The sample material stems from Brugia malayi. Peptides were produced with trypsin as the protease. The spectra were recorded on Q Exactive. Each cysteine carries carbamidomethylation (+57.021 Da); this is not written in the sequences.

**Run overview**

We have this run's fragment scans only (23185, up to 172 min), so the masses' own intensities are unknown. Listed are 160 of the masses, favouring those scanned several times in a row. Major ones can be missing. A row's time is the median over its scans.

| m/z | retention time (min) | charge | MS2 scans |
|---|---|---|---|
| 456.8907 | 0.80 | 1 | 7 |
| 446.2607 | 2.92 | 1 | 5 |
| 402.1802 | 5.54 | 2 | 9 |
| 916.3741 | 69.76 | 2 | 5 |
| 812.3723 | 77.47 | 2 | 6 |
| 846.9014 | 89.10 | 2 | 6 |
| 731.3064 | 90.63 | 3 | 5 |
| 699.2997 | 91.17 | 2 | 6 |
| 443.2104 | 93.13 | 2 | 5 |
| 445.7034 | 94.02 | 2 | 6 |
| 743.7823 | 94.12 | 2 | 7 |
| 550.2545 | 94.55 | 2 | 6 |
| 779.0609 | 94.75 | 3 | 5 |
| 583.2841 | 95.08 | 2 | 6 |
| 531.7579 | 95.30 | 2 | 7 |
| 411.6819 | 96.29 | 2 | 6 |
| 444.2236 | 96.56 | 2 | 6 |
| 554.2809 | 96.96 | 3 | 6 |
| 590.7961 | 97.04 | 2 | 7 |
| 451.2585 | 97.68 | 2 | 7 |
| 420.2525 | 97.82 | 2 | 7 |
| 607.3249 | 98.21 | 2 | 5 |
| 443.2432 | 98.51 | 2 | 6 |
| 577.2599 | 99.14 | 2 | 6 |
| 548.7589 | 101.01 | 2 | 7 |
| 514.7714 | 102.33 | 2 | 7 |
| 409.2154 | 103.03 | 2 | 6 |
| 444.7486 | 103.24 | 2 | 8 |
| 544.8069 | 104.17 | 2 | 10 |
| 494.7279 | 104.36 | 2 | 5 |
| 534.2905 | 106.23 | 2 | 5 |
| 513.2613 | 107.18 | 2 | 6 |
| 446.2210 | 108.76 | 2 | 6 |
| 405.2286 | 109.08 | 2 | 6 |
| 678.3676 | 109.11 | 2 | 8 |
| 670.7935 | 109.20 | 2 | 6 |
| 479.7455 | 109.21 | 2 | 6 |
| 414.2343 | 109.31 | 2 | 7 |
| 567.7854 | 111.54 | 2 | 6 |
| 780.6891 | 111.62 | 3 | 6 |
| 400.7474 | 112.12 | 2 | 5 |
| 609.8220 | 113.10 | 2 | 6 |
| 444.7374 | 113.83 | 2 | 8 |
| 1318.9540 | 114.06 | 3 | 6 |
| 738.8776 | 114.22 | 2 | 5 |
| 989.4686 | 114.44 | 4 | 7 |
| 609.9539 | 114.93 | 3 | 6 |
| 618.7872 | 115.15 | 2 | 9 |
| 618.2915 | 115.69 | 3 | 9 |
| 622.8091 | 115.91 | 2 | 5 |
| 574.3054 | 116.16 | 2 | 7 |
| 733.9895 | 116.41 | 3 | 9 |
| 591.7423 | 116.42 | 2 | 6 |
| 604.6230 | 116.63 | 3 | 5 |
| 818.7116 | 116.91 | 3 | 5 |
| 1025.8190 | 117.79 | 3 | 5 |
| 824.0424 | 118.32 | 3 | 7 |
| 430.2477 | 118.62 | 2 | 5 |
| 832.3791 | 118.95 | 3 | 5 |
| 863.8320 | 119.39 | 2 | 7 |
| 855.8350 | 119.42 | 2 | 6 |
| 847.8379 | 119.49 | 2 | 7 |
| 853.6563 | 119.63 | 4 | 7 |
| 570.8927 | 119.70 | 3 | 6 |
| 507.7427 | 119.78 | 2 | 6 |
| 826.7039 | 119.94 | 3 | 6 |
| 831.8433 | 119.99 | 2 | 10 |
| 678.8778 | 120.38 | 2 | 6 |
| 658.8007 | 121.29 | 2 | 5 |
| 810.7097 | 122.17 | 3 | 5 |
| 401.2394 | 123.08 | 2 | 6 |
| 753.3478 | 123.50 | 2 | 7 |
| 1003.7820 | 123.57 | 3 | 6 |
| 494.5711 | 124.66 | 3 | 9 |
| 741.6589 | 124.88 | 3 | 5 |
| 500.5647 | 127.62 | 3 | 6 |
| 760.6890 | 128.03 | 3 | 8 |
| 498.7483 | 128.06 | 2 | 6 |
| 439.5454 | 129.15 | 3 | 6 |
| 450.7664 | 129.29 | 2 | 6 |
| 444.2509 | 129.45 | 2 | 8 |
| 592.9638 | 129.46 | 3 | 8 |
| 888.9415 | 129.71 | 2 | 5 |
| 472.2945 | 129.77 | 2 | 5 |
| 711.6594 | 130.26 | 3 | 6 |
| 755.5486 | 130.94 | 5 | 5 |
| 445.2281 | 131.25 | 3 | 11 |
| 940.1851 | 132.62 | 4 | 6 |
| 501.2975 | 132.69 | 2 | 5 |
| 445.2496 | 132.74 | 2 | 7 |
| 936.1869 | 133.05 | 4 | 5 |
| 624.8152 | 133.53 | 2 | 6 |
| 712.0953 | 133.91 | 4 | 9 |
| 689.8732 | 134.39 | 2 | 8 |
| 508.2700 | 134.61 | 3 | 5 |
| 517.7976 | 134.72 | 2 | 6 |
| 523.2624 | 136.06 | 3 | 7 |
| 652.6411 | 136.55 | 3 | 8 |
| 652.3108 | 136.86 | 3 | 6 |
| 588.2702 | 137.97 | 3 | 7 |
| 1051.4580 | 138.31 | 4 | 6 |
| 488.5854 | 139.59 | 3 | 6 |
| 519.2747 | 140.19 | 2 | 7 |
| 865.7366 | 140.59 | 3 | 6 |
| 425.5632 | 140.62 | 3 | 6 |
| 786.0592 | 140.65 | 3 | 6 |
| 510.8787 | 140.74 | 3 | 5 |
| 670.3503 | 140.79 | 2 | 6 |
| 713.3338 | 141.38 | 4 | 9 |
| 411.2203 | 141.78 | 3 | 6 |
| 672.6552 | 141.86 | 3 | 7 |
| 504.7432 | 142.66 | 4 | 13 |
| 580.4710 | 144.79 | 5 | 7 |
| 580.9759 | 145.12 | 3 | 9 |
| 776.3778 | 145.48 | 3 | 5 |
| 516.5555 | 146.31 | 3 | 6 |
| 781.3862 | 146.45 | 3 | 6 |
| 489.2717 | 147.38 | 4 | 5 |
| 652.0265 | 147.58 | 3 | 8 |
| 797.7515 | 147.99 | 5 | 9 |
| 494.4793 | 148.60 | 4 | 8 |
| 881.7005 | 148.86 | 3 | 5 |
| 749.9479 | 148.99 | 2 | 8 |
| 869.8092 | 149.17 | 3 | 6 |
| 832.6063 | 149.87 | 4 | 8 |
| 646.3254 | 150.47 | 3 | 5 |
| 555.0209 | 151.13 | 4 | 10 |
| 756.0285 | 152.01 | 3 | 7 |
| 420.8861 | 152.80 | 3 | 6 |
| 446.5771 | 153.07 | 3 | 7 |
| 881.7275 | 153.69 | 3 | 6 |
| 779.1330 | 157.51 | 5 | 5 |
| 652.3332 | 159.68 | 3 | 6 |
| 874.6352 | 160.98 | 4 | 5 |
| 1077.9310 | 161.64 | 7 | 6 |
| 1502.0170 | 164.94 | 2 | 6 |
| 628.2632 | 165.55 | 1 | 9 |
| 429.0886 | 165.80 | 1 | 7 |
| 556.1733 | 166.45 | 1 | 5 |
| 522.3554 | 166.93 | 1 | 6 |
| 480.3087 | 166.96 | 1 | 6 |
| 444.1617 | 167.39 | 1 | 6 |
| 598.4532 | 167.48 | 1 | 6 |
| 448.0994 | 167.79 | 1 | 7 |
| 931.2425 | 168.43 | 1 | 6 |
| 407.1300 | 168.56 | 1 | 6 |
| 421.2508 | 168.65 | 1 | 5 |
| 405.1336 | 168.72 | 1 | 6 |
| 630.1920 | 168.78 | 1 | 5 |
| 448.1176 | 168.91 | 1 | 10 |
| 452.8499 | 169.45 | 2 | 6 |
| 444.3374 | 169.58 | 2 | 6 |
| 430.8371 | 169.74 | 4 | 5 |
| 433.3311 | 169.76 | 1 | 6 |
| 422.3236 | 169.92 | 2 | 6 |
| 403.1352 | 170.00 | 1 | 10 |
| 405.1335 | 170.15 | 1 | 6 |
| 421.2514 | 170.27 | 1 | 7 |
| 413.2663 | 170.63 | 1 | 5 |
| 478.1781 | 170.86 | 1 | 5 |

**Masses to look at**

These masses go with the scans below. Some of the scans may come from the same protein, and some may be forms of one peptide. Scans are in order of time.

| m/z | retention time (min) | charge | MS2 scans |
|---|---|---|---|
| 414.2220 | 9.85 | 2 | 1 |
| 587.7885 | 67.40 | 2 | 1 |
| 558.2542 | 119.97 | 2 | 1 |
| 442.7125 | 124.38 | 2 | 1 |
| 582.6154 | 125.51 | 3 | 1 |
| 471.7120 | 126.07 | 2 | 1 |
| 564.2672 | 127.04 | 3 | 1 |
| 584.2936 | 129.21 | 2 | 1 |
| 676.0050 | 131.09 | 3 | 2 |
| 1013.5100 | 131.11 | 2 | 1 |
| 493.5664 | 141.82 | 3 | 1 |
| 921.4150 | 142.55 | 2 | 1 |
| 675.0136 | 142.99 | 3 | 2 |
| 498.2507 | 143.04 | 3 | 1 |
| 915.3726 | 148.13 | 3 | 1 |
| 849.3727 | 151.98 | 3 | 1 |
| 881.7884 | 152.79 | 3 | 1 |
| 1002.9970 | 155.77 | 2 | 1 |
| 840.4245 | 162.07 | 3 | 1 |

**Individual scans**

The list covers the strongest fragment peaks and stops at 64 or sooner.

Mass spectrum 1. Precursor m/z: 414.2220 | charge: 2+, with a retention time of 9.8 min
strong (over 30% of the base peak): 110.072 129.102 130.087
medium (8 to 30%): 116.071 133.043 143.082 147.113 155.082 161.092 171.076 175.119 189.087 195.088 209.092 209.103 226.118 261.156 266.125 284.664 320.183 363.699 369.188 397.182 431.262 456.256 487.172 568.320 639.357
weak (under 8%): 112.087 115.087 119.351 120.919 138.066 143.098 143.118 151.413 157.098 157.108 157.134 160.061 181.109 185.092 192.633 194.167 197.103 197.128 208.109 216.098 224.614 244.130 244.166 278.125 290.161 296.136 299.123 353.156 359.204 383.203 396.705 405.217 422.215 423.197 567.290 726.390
Peak labels: imm. H at 110.072 | y1-H2O at 129.102 | y1-NH3 at 130.087 | y1 at 147.113 | a2 at 161.092 | b2-H2O at 171.076 | int AH-CO at 181.109 | b2 at 189.087 | int HG at 195.088 | int AH at 209.103 | y2-NH3 at 244.130 | y2 at 261.156 | int AHG at 266.125 | int SAH-H2O at 278.125 | y5++ at 284.664 | int SAH at 296.136 | y6++ at 320.183 | int SAHG at 353.156 | y7++ at 363.699 | a4 at 369.188 | b4 at 397.182 | precursor-H2O++ at 405.217 | int HGLN at 422.215 | y4 at 431.262 | b6 at 567.290 | y5 at 568.320 | y6 at 639.357 | y7 at 726.390
Candidate peptides:
* TSAHGLNK (confidence 0.99)
From: Papilin (Bma-mig-6, A0A4E9FM26)

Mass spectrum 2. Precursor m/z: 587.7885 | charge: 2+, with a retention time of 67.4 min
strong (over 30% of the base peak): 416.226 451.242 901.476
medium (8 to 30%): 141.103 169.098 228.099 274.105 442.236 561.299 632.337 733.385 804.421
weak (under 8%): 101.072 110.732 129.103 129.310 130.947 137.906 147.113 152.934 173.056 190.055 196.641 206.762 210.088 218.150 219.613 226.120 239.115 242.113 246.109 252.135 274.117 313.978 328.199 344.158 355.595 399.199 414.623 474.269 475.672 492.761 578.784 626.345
Peak labels: imm. Q at 101.072 | y1-H2O at 129.103 | int PA-CO at 141.103 | y1 at 147.113 | int PA at 169.098 | b2 at 173.056 | y2 at 218.150 | a3 at 246.109 | b3 at 274.105 | y3-H2O at 328.199 | int SQQ at 344.158 | y9-H2O++ at 442.236 | y9++ at 451.242 | y4 at 474.269 | y10-H2O++ at 492.761 | y5 at 561.299 | precursor-H2O++ at 578.784 | y6 at 632.337 | y7 at 733.385 | y8 at 804.421 | y9 at 901.476
Candidate peptides:
* DGTPATASQQAK (confidence 0.99)
From: BMA-CYC-1 (bma-cyc-1, A0A0K0IZY1)

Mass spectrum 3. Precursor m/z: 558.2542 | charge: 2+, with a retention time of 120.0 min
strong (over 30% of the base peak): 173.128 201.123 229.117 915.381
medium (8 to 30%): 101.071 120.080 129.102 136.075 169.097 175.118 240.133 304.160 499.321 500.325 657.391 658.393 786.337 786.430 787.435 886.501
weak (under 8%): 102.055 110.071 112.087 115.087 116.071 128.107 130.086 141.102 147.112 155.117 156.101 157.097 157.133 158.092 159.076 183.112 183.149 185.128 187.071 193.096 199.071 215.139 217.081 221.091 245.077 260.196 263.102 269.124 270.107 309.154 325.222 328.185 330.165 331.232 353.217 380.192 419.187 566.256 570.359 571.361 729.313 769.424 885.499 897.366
Peak labels: imm. E at 102.055 | imm. R-NH3 at 112.087 | imm. F at 120.080 | imm. Y at 136.075 | y1-NH3 at 158.092 | int EG-CO at 159.076 | a2 at 173.128 | y1 at 175.118 | b2-H2O at 183.112 | int EG at 187.071 | int GY-CO at 193.096 | b2 at 201.123 | int DE-CO at 217.081 | int GY at 221.091 | int VE at 229.117 | int DE at 245.077 | int FD at 263.102 | y2 at 304.160 | b3 at 330.165 | y3 at 419.187 | y4 at 566.256 | y5 at 729.313 | y6 at 786.337 | y7-H2O at 897.366 | y7 at 915.381
Candidate peptides:
* TVEGYFDER (confidence 0.99)
From: Papilin (Bma-mig-6, A0A4E9FM26)

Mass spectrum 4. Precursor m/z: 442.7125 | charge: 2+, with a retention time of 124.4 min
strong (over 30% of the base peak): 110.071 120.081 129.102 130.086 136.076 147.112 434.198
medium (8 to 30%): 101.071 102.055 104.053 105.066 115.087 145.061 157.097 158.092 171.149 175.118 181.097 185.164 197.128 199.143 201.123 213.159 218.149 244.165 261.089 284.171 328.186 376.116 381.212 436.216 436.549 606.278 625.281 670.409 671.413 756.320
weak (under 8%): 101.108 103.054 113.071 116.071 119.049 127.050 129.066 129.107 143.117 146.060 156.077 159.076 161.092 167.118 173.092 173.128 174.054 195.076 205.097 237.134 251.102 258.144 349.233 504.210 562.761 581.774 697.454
Peak labels: a1 at 101.108 | imm. E at 102.055 | imm. M at 104.053 | y1-H2O at 129.102 | y1-NH3 at 130.086 | imm. Y at 136.076 | y1 at 147.112 | y2-NH3 at 201.123 | y2 at 218.149 | int MED at 376.116 | y3 at 381.212 | precursor-NH3++ at 434.198 | b4 at 504.210 | y5 at 625.281 | y6 at 756.320
Candidate peptides:
* KMEDYAK (confidence 0.99)
From: Bm8634 (Bm8634, A0A1I9GDY3)

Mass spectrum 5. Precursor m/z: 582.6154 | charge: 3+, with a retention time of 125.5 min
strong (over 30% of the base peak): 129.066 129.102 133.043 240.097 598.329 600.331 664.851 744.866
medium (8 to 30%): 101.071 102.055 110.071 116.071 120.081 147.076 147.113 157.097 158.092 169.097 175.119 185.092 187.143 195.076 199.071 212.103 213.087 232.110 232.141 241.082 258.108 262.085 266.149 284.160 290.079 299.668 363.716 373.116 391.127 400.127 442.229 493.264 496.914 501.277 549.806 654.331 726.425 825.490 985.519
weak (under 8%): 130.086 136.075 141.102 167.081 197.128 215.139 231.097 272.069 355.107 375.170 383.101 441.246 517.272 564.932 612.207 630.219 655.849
Peak labels: imm. Q at 101.071 | a1 at 102.055 | imm. C(cam) at 133.043 | int PA-CO at 141.102 | y1-NH3 at 158.092 | int PA at 169.097 | y1 at 175.119 | int TI-CO at 187.143 | int TI-H2O at 197.128 | int ET-H2O at 213.087 | int TI at 215.139 | int ET at 231.097 | y2 at 232.141 | b2-H2O at 240.097 | b2-NH3 at 241.082 | b2 at 258.108 | int CE-CO at 262.085 | int PPA at 266.149 | int CE-H2O at 272.069 | int CE at 290.079 | y6++ at 299.668 | y7++ at 363.716 | int CET-H2O at 373.116 | int TIC at 375.170 | int CET at 391.127 | b3-H2O at 400.127 | y9++ at 493.264 | y13+++ at 496.914 | y5 at 501.277 | y10++ at 549.806 | y6 at 598.329 | y11++ at 600.331 | b5-H2O at 630.219 | y12-H2O++ at 655.849 | y12++ at 664.851 | y7 at 726.425 | y13++ at 744.866 | y8 at 825.490 | y9 at 985.519
Candidate peptides:
* EQCETICVKPPATGR (confidence 0.99)
From: Papilin (Bma-mig-6, A0A4E9FM26)

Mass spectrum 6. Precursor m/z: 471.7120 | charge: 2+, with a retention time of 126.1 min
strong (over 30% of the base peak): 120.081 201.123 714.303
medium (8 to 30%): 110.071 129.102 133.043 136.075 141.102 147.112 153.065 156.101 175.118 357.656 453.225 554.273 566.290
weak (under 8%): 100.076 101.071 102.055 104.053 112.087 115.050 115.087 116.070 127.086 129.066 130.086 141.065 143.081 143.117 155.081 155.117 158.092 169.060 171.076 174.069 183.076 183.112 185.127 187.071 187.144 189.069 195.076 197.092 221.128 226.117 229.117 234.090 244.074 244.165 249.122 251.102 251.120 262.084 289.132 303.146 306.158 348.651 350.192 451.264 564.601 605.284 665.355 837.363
Peak labels: imm. M at 104.053 | imm. R-NH3 at 112.087 | imm. F at 120.081 | imm. C(cam) at 133.043 | y1-NH3 at 158.092 | y1 at 175.118 | a2 at 201.123 | int TF-CO at 221.128 | b2 at 229.117 | int CT-CO at 234.090 | int CT-H2O at 244.074 | int TF at 249.122 | int CT at 262.084 | y2-NH3 at 289.132 | y2 at 306.158 | y5-H2O++ at 348.651 | y5++ at 357.656 | y3 at 453.225 | y4 at 554.273 | y5 at 714.303
Candidate peptides:
* DICTFMR (confidence 0.99)
From: BMA-CYC-1 (bma-cyc-1, A0A0K0IZY1)

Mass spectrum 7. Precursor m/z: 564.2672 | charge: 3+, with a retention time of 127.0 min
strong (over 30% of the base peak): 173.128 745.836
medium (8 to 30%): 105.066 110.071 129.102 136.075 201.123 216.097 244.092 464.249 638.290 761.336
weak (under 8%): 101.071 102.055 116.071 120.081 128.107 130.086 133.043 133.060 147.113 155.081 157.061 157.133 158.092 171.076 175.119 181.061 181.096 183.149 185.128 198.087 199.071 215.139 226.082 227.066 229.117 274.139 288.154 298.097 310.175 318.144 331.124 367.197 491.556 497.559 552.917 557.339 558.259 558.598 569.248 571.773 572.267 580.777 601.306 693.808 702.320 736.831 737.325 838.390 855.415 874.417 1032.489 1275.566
Peak labels: imm. Q at 101.071 | imm. H at 110.071 | y1-H2O at 129.102 | y1-NH3 at 130.086 | imm. C(cam) at 133.043 | imm. Y at 136.075 | y1 at 147.113 | int PG at 155.081 | a2 at 173.128 | int SQ-H2O at 198.087 | b2 at 201.123 | int TI at 215.139 | int SQ at 216.097 | int QD at 244.092 | b3 at 288.154 | int CH at 298.097 | y2 at 310.175 | int PGY at 318.144 | int SQD at 331.124 | y3 at 367.197 | y4 at 464.249 | y13+++ at 497.559 | precursor-H2O+++ at 558.259 | precursor-H2O+++ iso1 at 558.598 | y10-H2O++ at 571.773 | y10-NH3++ at 572.267 | y10++ at 580.777 | y5 at 601.306 | y11++ at 638.290 | y12-NH3++ at 693.808 | y12++ at 702.320 | y13-H2O++ at 736.831 | y13-NH3++ at 737.325 | y13++ at 745.836 | y6 at 761.336 | y7 at 874.417 | y9 at 1032.489 | y11 at 1275.566
Candidate peptides:
* SLSQDQGTICHPGYK (confidence 0.99)
From: Papilin (Bma-mig-6, A0A4E9FM26)

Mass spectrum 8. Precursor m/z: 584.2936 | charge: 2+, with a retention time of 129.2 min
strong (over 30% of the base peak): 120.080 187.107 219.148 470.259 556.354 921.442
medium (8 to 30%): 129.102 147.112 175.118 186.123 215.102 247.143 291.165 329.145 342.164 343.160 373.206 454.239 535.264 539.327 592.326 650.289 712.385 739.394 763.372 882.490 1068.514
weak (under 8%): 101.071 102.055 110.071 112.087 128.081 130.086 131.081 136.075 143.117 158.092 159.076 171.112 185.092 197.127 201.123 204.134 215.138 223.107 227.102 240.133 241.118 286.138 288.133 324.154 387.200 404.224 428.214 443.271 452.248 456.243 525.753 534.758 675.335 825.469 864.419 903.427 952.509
Peak labels: imm. R-NH3 at 112.087 | imm. F at 120.080 | y1-NH3 at 158.092 | y1 at 175.118 | a2 at 219.148 | b2 at 247.143 | b4-H2O at 387.200 | y4 at 404.224 | y10-H2O++ at 525.753 | y10++ at 534.758 | y5 at 535.264 | y6 at 650.289 | y7 at 763.372 | y8 at 864.419 | y9-H2O at 903.427 | y9 at 921.442 | y10 at 1068.514
Candidate peptides:
* VFGTIDMASAR (confidence 0.99)
From: BMA-CYC-1 (bma-cyc-1, A0A0K0IZY1)
Probably mixed in: DVNVFTSISGK, 2+, precursor 583.81. Ions: y1 at 147.112 | y2 at 204.134 | b2 at 215.102 | y3 at 291.165 | b3 at 329.145 | b4 at 428.214 | y6 at 592.326 | y7 at 739.394 | y9 at 952.509

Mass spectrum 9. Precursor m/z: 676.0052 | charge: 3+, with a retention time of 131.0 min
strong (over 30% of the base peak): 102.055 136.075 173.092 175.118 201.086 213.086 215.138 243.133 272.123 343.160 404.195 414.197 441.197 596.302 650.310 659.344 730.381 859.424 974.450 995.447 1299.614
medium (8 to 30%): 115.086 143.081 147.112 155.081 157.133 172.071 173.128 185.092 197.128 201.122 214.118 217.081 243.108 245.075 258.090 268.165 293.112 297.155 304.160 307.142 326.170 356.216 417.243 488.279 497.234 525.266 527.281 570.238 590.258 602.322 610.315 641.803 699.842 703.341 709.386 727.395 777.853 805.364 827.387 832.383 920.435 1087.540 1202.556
Peak labels: imm. E at 102.055 | int AA-CO at 115.086 | int AA at 143.081 | int GN at 172.071 | a2 at 173.092 | int TV-CO at 173.128 | y1 at 175.118 | int PD-CO at 185.092 | int VP at 197.128 | b2 at 201.086 | int TV at 201.122 | int PD at 213.086 | int AAA at 214.118 | int IT at 215.138 | int DE-CO at 217.081 | int AGN at 243.108 | int DE at 245.075 | b3 at 272.123 | y2 at 304.160 | int PDI at 326.170 | b4 at 343.160 | b5 at 414.197 | y3 at 417.243 | int PDID at 441.197 | y4 at 488.279 | b6 at 527.281 | int PDIDE at 570.238 | y5 at 602.322 | b7-H2O at 610.315 | y12-NH3++ at 641.803 | y12++ at 650.310 | y6 at 659.344 | y13++ at 699.842 | b8-H2O at 709.386 | b8 at 727.395 | y7 at 730.381 | y8 at 859.424 | y9 at 974.450 | y10 at 1087.540 | y11 at 1202.556 | y12 at 1299.614
Candidate peptides:
* AEAAAITVPDIDEAGNAIER (confidence 0.99)
From: BMA-CYC-1 (bma-cyc-1, A0A0K0IZY1)
Probably mixed in: ELIYELGEPCK, 2+, precursor 675.83. Ions: y1 at 147.112 | b2 at 243.133 | y2 at 307.142 | b3 at 356.216 | y3 at 404.195 | y5 at 590.258 | y6 at 703.341 | y7 at 832.383 | y8 at 995.447

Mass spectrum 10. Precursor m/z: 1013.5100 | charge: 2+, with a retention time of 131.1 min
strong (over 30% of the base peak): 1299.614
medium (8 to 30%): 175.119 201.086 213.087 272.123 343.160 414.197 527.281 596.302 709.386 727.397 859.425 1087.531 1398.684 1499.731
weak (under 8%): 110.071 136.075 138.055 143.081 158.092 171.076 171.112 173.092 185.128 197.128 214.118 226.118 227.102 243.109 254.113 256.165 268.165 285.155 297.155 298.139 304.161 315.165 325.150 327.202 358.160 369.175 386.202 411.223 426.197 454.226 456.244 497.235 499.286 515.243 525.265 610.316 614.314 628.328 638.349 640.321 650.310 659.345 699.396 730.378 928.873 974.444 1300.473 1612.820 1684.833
The same neutral mass as scan 9, in a different charge state and at about the same time. Recurring here: that scan's y2, y6, y7, y8, y9, y10, y12 and y12++.
Peak labels: int AA at 143.081 | y1-NH3 at 158.092 | a2 at 173.092 | y1 at 175.119 | int AI at 185.128 | int VP at 197.128 | b2 at 201.086 | int PD at 213.087 | int AAA at 214.118 | int AGN at 243.109 | b3-H2O at 254.113 | int AAI at 256.165 | b3 at 272.123 | y2 at 304.161 | a4 at 315.165 | b4-H2O at 325.150 | int AAAI at 327.202 | b4 at 343.160 | int IDE at 358.160 | a5 at 386.202 | b5 at 414.197 | a6 at 499.286 | b6 at 527.281 | b7-H2O at 610.316 | b7 at 628.328 | y12++ at 650.310 | y6 at 659.345 | b8-H2O at 709.386 | b8 at 727.397 | y7 at 730.378 | y8 at 859.425 | y9 at 974.444 | y10 at 1087.531 | y12 at 1299.614 | y13 at 1398.684 | y14 at 1499.731 | y15 at 1612.820
Candidate peptides:
* AEAAAITVPDIDEAGNAIER (confidence 0.99)
From: BMA-CYC-1 (bma-cyc-1, A0A0K0IZY1)

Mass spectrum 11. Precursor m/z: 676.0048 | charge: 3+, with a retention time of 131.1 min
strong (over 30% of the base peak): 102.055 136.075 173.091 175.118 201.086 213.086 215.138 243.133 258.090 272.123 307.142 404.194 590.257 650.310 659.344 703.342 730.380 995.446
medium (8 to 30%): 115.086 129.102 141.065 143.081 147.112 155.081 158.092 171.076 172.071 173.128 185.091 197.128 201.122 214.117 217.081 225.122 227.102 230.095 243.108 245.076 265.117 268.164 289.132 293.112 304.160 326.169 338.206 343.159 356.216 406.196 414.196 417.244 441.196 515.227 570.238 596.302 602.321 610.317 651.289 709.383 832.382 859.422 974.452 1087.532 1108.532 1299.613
Same precursor as scan 9 and at about the same time. Shared peaks include that scan's y5, y6, y7, y8, y9, y10, y12 and y12++.
Peak labels: imm. E at 102.055 | y1-NH3 at 158.092 | a2 at 173.091 | y1 at 175.118 | b2 at 201.086 | int AAA at 214.117 | int AGN at 243.108 | b3 at 272.123 | y2 at 304.160 | int PDI at 326.169 | b4 at 343.159 | b5 at 414.196 | y3 at 417.244 | int PDID at 441.196 | int PDIDE at 570.238 | y5 at 602.321 | b7-H2O at 610.317 | y12++ at 650.310 | y6 at 659.344 | b8-H2O at 709.383 | y7 at 730.380 | y8 at 859.422 | y9 at 974.452 | y10 at 1087.532 | y12 at 1299.613
Candidate peptides:
* AEAAAITVPDIDEAGNAIER (confidence 0.99)
From: BMA-CYC-1 (bma-cyc-1, A0A0K0IZY1)
Probably mixed in: ELIYELGEPCK, 2+, precursor 675.83. Ions: y1 at 147.112 | b2 at 243.133 | y2 at 307.142 | b3 at 356.216 | y3 at 404.194 | y5 at 590.257 | y6 at 703.342 | y7 at 832.382 | y8 at 995.446 | y9 at 1108.532

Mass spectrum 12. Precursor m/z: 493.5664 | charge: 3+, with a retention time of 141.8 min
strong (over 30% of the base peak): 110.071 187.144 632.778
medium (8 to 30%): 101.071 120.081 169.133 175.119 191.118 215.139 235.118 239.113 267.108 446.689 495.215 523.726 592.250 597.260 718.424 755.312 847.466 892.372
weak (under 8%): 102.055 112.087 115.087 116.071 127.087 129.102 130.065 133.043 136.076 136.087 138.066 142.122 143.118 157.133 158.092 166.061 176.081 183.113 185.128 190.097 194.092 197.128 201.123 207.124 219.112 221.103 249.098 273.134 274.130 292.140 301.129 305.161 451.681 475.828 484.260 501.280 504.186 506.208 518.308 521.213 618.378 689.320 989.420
Peak labels: imm. E at 102.055 | imm. H at 110.071 | imm. R-NH3 at 112.087 | imm. F at 120.081 | imm. C(cam) at 133.043 | imm. Y at 136.076 | int IA-CO at 157.133 | y1-NH3 at 158.092 | y1 at 175.119 | int IA at 185.128 | a2 at 187.144 | int AF-CO at 191.118 | b2-H2O at 197.128 | int PH-CO at 207.124 | b2 at 215.139 | int AF at 219.112 | int PH at 235.118 | int HY-CO at 273.134 | int GPH at 292.140 | int HY at 301.129 | y7++ at 446.689 | y8++ at 495.215 | y4-NH3 at 504.186 | y4 at 521.213 | y9++ at 523.726 | y5 at 592.250 | y10++ at 597.260 | y11++ at 632.778 | y12++ at 689.320 | y6 at 755.312 | y7 at 892.372 | y8 at 989.420
Candidate peptides:
* TIAFGPHYAGCER (confidence 0.99)
From: Papilin (Bma-mig-6, A0A4E9FM26)

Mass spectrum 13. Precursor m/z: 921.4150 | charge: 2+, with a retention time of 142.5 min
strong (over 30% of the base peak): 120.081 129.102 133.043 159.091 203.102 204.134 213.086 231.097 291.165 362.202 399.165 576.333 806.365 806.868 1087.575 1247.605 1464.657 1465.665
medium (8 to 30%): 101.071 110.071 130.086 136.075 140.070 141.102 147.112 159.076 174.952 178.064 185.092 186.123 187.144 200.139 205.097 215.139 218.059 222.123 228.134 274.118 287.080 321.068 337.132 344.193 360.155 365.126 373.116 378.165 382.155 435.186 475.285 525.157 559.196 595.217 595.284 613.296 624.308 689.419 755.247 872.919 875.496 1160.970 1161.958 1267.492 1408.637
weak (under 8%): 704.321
Peak labels: imm. F at 120.081 | y1-H2O at 129.102 | y1-NH3 at 130.086 | imm. C(cam) at 133.043 | y1 at 147.112 | int AS at 159.076 | imm. W at 159.091 | y2-H2O at 186.123 | int IT-CO at 187.144 | a2 at 203.102 | y2 at 204.134 | int FG at 205.097 | b2-H2O at 213.086 | int IT at 215.139 | int GC at 218.059 | b2 at 231.097 | y3 at 291.165 | int CC at 321.068 | y4-H2O at 344.193 | b3-H2O at 360.155 | y4 at 362.202 | int FGC at 365.126 | int CPD at 373.116 | b3 at 378.165 | int PDW at 399.165 | b4 at 435.186 | y5 at 475.285 | int FGCC at 525.157 | int CPDW at 559.196 | y6 at 576.333 | b5 at 595.217 | int PDWIT at 613.296 | y11++ at 624.308 | y7 at 689.419 | y12++ at 704.321 | b6 at 755.247 | y14++ at 806.365 | y14++ iso1 at 806.868 | y8 at 875.496 | y10 at 1087.575 | y11 at 1247.605 | y13 at 1464.657 | y13 iso1 at 1465.665
Candidate peptides:
* TEFGCCPDWITIASGK (confidence 0.99)
From: Papilin (Bma-mig-6, A0A4E9FM26)

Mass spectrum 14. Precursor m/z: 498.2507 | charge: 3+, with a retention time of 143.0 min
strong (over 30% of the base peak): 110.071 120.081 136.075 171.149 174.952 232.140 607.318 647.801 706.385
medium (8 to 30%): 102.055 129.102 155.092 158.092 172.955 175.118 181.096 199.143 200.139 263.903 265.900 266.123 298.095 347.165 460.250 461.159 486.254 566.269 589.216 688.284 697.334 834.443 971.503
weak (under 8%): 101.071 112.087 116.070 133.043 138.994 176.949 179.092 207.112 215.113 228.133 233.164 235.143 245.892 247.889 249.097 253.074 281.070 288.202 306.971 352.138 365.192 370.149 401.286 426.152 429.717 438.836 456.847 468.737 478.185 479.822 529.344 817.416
Peak labels: imm. Q at 101.071 | imm. H at 110.071 | imm. R-NH3 at 112.087 | imm. F at 120.081 | imm. C(cam) at 133.043 | imm. Y at 136.075 | y1-NH3 at 158.092 | a2 at 171.149 | y1 at 175.118 | b2 at 199.143 | int QV-CO at 200.139 | y2-NH3 at 215.113 | int QV at 228.133 | y2 at 232.140 | int HQ at 266.123 | int CH at 298.095 | y3 at 347.165 | int HQV at 365.192 | int CHQ at 426.152 | y4 at 460.250 | int YCH at 461.159 | y8++ at 486.254 | y9++ at 566.269 | int YCHQ at 589.216 | y5 at 607.318 | y10++ at 647.801 | y11++ at 697.334 | y6 at 706.385 | y7-NH3 at 817.416 | y7 at 834.443 | y8 at 971.503
Candidate peptides:
* VVYCHQVFLDGR (confidence 0.99)
From: Papilin (Bma-mig-6, A0A4E9FM26)

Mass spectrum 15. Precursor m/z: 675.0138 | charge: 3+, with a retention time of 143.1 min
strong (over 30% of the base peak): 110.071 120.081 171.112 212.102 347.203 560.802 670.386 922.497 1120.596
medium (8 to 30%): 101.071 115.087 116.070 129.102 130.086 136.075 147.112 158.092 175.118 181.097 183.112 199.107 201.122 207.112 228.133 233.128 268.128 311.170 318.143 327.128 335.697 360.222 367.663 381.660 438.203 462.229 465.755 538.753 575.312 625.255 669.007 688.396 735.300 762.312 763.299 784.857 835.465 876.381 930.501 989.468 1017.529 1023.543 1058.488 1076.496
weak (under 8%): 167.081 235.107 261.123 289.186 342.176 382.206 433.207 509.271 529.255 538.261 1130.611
Peak labels: a1 at 101.071 | imm. H at 110.071 | y1-H2O at 129.102 | y1-NH3 at 130.086 | imm. Y at 136.075 | y1 at 147.112 | a2 at 158.092 | y2-NH3 at 201.122 | y3 at 289.186 | int PNV at 311.170 | y7++ at 335.697 | y4 at 360.222 | b7-H2O++ at 381.660 | int PNVA at 382.206 | b8-H2O++ at 438.203 | y9++ at 465.755 | y10++ at 509.271 | b10-H2O++ at 538.261 | b10-NH3++ at 538.753 | b6-H2O at 625.255 | precursor-H2O+++ at 669.007 | y7 at 670.386 | b7-H2O at 762.312 | b7-NH3 at 763.299 | b8-NH3 at 876.381 | y9 at 930.501 | b9-NH3 at 989.468 | y10 at 1017.529 | b10-NH3 at 1076.496 | y11 at 1130.611
Candidate peptides:
* QGDLNDHLLSPYPNVAAAK (confidence 0.90)
From: BMA-CYC-1 (bma-cyc-1, A0A0K0IZY1)
Probably mixed in: AGVPTSFLIDATR, 2+, precursor 674.37. Ions: y1 at 175.118 | b3 at 228.133 | y3 at 347.203 | y4 at 462.229 | y5 at 575.312 | y6 at 688.396 | y7 at 835.465 | y8 at 922.497 | y9 at 1023.543 | y10 at 1120.596

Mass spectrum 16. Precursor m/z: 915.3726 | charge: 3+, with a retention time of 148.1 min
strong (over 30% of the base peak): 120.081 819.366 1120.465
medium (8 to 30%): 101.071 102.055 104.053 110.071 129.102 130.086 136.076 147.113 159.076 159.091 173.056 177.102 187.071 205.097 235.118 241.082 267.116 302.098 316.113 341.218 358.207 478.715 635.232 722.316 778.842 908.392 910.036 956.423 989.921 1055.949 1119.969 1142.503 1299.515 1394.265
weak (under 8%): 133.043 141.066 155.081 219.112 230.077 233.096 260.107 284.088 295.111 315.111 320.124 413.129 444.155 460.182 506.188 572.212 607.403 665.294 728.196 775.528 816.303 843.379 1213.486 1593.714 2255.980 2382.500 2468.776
Peak labels: imm. Q at 101.071 | imm. E at 102.055 | imm. M at 104.053 | imm. H at 110.071 | imm. F at 120.081 | y1-H2O at 129.102 | y1-NH3 at 130.086 | imm. C(cam) at 133.043 | imm. Y at 136.076 | y1 at 147.113 | int PG at 155.081 | int GE-CO at 159.076 | imm. W at 159.091 | int GD at 173.056 | a2 at 177.102 | int GE at 187.071 | b2 at 205.097 | int GDG at 230.077 | int HP at 235.118 | int MQ at 260.107 | int MY-CO at 267.116 | int DGE-H2O at 284.088 | int MY at 295.111 | int DGE at 302.098 | int PGC at 315.111 | int GEE at 316.113 | b3 at 320.124 | y3-H2O at 358.207 | int PGCE at 444.155 | y8++ at 478.715 | b5 at 506.188 | int PGCEQ at 572.212 | b6 at 635.232 | y5 at 665.294 | y6 at 722.316 | y13++ at 778.842 | y7 at 819.366 | y15++ at 908.392 | y8 at 956.423 | y16++ at 989.921 | y18++ at 1119.969 | y9 at 1142.503 | b22++ at 1299.515
Candidate peptides:
* FGDGEEMYMQGDEIWHPGCEQTK (confidence 0.99)
From: BMA-UNC-115, isoform b (Bma-unc-115, A0A0J9XTQ3)

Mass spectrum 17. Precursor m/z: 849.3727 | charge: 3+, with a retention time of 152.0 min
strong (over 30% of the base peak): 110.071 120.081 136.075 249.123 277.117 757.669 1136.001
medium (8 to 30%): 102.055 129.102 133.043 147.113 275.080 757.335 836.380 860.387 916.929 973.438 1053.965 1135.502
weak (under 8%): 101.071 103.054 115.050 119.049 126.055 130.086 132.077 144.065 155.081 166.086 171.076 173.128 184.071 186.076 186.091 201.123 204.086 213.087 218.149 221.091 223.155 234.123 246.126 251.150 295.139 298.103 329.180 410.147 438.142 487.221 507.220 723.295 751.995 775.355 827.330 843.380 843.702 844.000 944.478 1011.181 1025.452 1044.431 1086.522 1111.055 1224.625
Peak labels: imm. E at 102.055 | imm. H at 110.071 | int GG at 115.050 | imm. F at 120.081 | y1-H2O at 129.102 | y1-NH3 at 130.086 | imm. C(cam) at 133.043 | imm. Y at 136.075 | y1 at 147.113 | y2-NH3 at 201.123 | y2 at 218.149 | int YG at 221.091 | int LH-CO at 223.155 | a2 at 249.123 | int LH at 251.150 | int GGC at 275.080 | b2 at 277.117 | y3-H2O at 329.180 | int YGGC at 438.142 | y8++ at 487.221 | y4 at 507.220 | y6 at 723.295 | y20+++ at 757.335 | b7 at 827.330 | y7 at 836.380 | precursor-NH3+++ at 843.702 | y15++ at 860.387 | y16++ at 916.929 | y8 at 973.438 | y18++ at 1025.452 | y19++ at 1053.965 | y9 at 1086.522 | y20++ at 1135.502 | y20++ iso1 at 1136.001
Candidate peptides:
* FEYGGCLGNSNNFLHLTDCEAK (confidence 0.99)
From: Papilin (Bma-mig-6, A0A4E9FM26)

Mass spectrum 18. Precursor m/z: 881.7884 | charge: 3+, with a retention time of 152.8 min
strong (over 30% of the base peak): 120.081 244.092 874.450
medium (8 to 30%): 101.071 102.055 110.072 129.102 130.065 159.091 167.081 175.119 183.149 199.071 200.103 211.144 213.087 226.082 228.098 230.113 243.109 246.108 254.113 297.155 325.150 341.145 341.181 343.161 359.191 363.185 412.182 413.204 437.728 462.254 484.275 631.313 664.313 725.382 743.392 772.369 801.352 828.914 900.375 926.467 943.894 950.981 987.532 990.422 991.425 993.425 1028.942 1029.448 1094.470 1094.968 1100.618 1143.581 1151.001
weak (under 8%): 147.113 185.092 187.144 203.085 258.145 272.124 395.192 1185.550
Peak labels: imm. Q at 101.071 | imm. E at 102.055 | imm. F at 120.081 | y1-H2O at 129.102 | y1 at 147.113 | b3-H2O at 228.098 | b3 at 246.108 | int PSS-H2O at 254.113 | y2-H2O at 258.145 | int PSS at 272.124 | int PDQ at 341.145 | b4-H2O at 341.181 | b4 at 359.191 | y3 at 363.185 | int PDQA at 412.182 | int SIPD at 413.204 | y8++ at 437.728 | y4 at 462.254 | y6 at 664.313 | b8-H2O at 725.382 | b8 at 743.392 | y8 at 874.450 | y17++ at 950.981 | y9 at 987.532 | y10 at 1100.618
Candidate peptides:
* SGTLPSSIPDQAFNQLIPISDVSEK (confidence 0.90)
From: Papilin (Bma-mig-6, A0A4E9FM26)

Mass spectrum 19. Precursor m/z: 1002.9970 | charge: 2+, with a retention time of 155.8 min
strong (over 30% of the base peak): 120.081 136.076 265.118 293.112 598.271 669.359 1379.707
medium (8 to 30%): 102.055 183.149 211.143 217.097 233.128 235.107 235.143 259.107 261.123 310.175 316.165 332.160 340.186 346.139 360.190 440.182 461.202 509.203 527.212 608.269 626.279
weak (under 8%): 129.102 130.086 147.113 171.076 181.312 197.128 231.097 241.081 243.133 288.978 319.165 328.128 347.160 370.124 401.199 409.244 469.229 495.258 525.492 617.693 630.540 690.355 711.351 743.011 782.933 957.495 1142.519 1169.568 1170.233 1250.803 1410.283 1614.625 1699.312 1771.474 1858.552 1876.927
Peak labels: imm. E at 102.055 | imm. F at 120.081 | y1-H2O at 129.102 | y1-NH3 at 130.086 | imm. Y at 136.076 | y1 at 147.113 | int PL-CO at 183.149 | int VP at 197.128 | int PL at 211.143 | int FS-H2O at 217.097 | int PY-CO at 233.128 | int FS at 235.107 | int LE at 243.133 | int PY at 261.123 | a2 at 265.118 | b2 at 293.112 | y2 at 310.175 | int PLE at 340.186 | int PYV at 360.190 | y3 at 409.244 | b3 at 440.182 | int PLEE at 469.229 | b4-H2O at 509.203 | b4 at 527.212 | int PLEEE at 598.271 | b5-H2O at 608.269 | b5 at 626.279 | y5 at 669.359 | y11++ at 690.355 | int PLEEEI at 711.351 | y9 at 1169.568 | y11 at 1379.707
Candidate peptides:
* YEFSVPLEEEIPYVYK (confidence 0.99)
From: Papilin (Bma-mig-6, A0A4E9FM26)

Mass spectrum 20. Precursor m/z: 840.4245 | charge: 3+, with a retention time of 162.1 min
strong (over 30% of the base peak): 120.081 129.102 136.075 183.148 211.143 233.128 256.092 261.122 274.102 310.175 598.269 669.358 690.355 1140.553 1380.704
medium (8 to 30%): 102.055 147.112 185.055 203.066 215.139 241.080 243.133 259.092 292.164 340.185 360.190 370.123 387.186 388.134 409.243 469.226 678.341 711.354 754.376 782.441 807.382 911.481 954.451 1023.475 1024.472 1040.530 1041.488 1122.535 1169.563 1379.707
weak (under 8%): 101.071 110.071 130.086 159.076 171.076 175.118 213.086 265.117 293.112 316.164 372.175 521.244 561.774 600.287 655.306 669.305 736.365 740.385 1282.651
Relative to scan 19, the neutral mass is about 514.27 Da heavier. The peaks in common include scan 19's y1, y2, y3, y5, y9, y11 and y11++. Shifted by that mass: that scan's b2 to 807.382 (b7 here), b3 to 954.451 (b8 here), b4 to 1041.488 (b9 here), b5 to 1140.553 (b10 here).
Peak labels: imm. E at 102.055 | imm. F at 120.081 | y1-H2O at 129.102 | y1-NH3 at 130.086 | imm. Y at 136.075 | y1 at 147.112 | int SA at 159.076 | int PL-CO at 183.148 | b2-H2O at 185.055 | b2 at 203.066 | int PL at 211.143 | int LE-CO at 215.139 | int PY-CO at 233.128 | int EE-H2O at 241.080 | int LE at 243.133 | b3-H2O at 256.092 | int EE at 259.092 | int PY at 261.122 | int YE-CO at 265.117 | b3 at 274.102 | y2-H2O at 292.164 | int YE at 293.112 | y2 at 310.175 | int PLE at 340.185 | int PYV at 360.190 | int EEE-H2O at 370.123 | int LEE at 372.175 | b4 at 387.186 | int EEE at 388.134 | y3 at 409.243 | int PLEE at 469.226 | b9++ at 521.244 | b10-H2O++ at 561.774 | int PLEEE at 598.269 | y5 at 669.358 | b6 at 678.341 | y11++ at 690.355 | int PLEEEI at 711.354 | y6 at 782.441 | b7 at 807.382 | y7 at 911.481 | b8 at 954.451 | b9-H2O at 1023.475 | b9-H2O iso1 at 1024.472 | y8 at 1040.530 | b9 at 1041.488 | b10-H2O at 1122.535 | b10 at 1140.553 | y9 at 1169.563 | y10 at 1282.651 | y11 at 1379.707 | y11 iso1 at 1380.704
Candidate peptides:
* DSAIKYEFSVPLEEEIPYVYK (confidence 0.99)
From: Papilin (Bma-mig-6, A0A4E9FM26)

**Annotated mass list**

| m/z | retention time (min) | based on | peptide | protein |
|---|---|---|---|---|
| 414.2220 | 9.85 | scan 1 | TSAHGLNK | Bma-mig-6 |
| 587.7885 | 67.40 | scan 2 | DGTPATASQQAK | bma-cyc-1 |
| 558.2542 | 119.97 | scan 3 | TVEGYFDER | Bma-mig-6 |
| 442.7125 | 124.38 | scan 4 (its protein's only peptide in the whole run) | KMEDYAK | Bm8634 (A0A1I9GDY3) (rests on one peptide) |
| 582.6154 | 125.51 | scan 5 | EQCETICVKPPATGR | Bma-mig-6 |
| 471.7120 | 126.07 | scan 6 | DICTFMR | bma-cyc-1 |
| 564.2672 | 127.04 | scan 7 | SLSQDQGTICHPGYK | Bma-mig-6 |
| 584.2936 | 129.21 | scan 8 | VFGTIDMASAR | bma-cyc-1 |
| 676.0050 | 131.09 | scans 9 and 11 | AEAAAITVPDIDEAGNAIER | bma-cyc-1 |
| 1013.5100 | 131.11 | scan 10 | AEAAAITVPDIDEAGNAIER | bma-cyc-1 |
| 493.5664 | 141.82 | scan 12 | TIAFGPHYAGCER | Bma-mig-6 |
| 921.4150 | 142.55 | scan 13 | TEFGCCPDWITIASGK | Bma-mig-6 |
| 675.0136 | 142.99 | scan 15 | QGDLNDHLLSPYPNVAAAK | bma-cyc-1 |
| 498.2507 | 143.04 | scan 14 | VVYCHQVFLDGR | Bma-mig-6 |
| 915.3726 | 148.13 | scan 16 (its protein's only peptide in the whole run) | FGDGEEMYMQGDEIWHPGCEQTK | Bma-unc-115 (rests on one peptide) |
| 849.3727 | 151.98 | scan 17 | FEYGGCLGNSNNFLHLTDCEAK | Bma-mig-6 |
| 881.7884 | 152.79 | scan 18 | SGTLPSSIPDQAFNQLIPISDVSEK | Bma-mig-6 |
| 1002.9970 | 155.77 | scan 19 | YEFSVPLEEEIPYVYK | Bma-mig-6 |
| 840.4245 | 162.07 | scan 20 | DSAIKYEFSVPLEEEIPYVYK | Bma-mig-6 |

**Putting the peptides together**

- Scans 1, 3, 5, 7, 12, 13, 14, 17, 18, 19 and 20: 11 peptides of Papilin (Bma-mig-6, A0A4E9FM26). These scans cover residues 228-236, 335-355, 435-446, 844-859, 913-925, 1022-1029, 1106-1120, 1151-1165, 1469-1493 and 1585-1606 of its 2166 residues.
- Scans 2, 6, 8, 9, 10, 11 and 15: 5 peptides of BMA-CYC-1 (bma-cyc-1, A0A0K0IZY1). These scans cover residues 70-80, 116-154 and 225-243 of its 303 residues.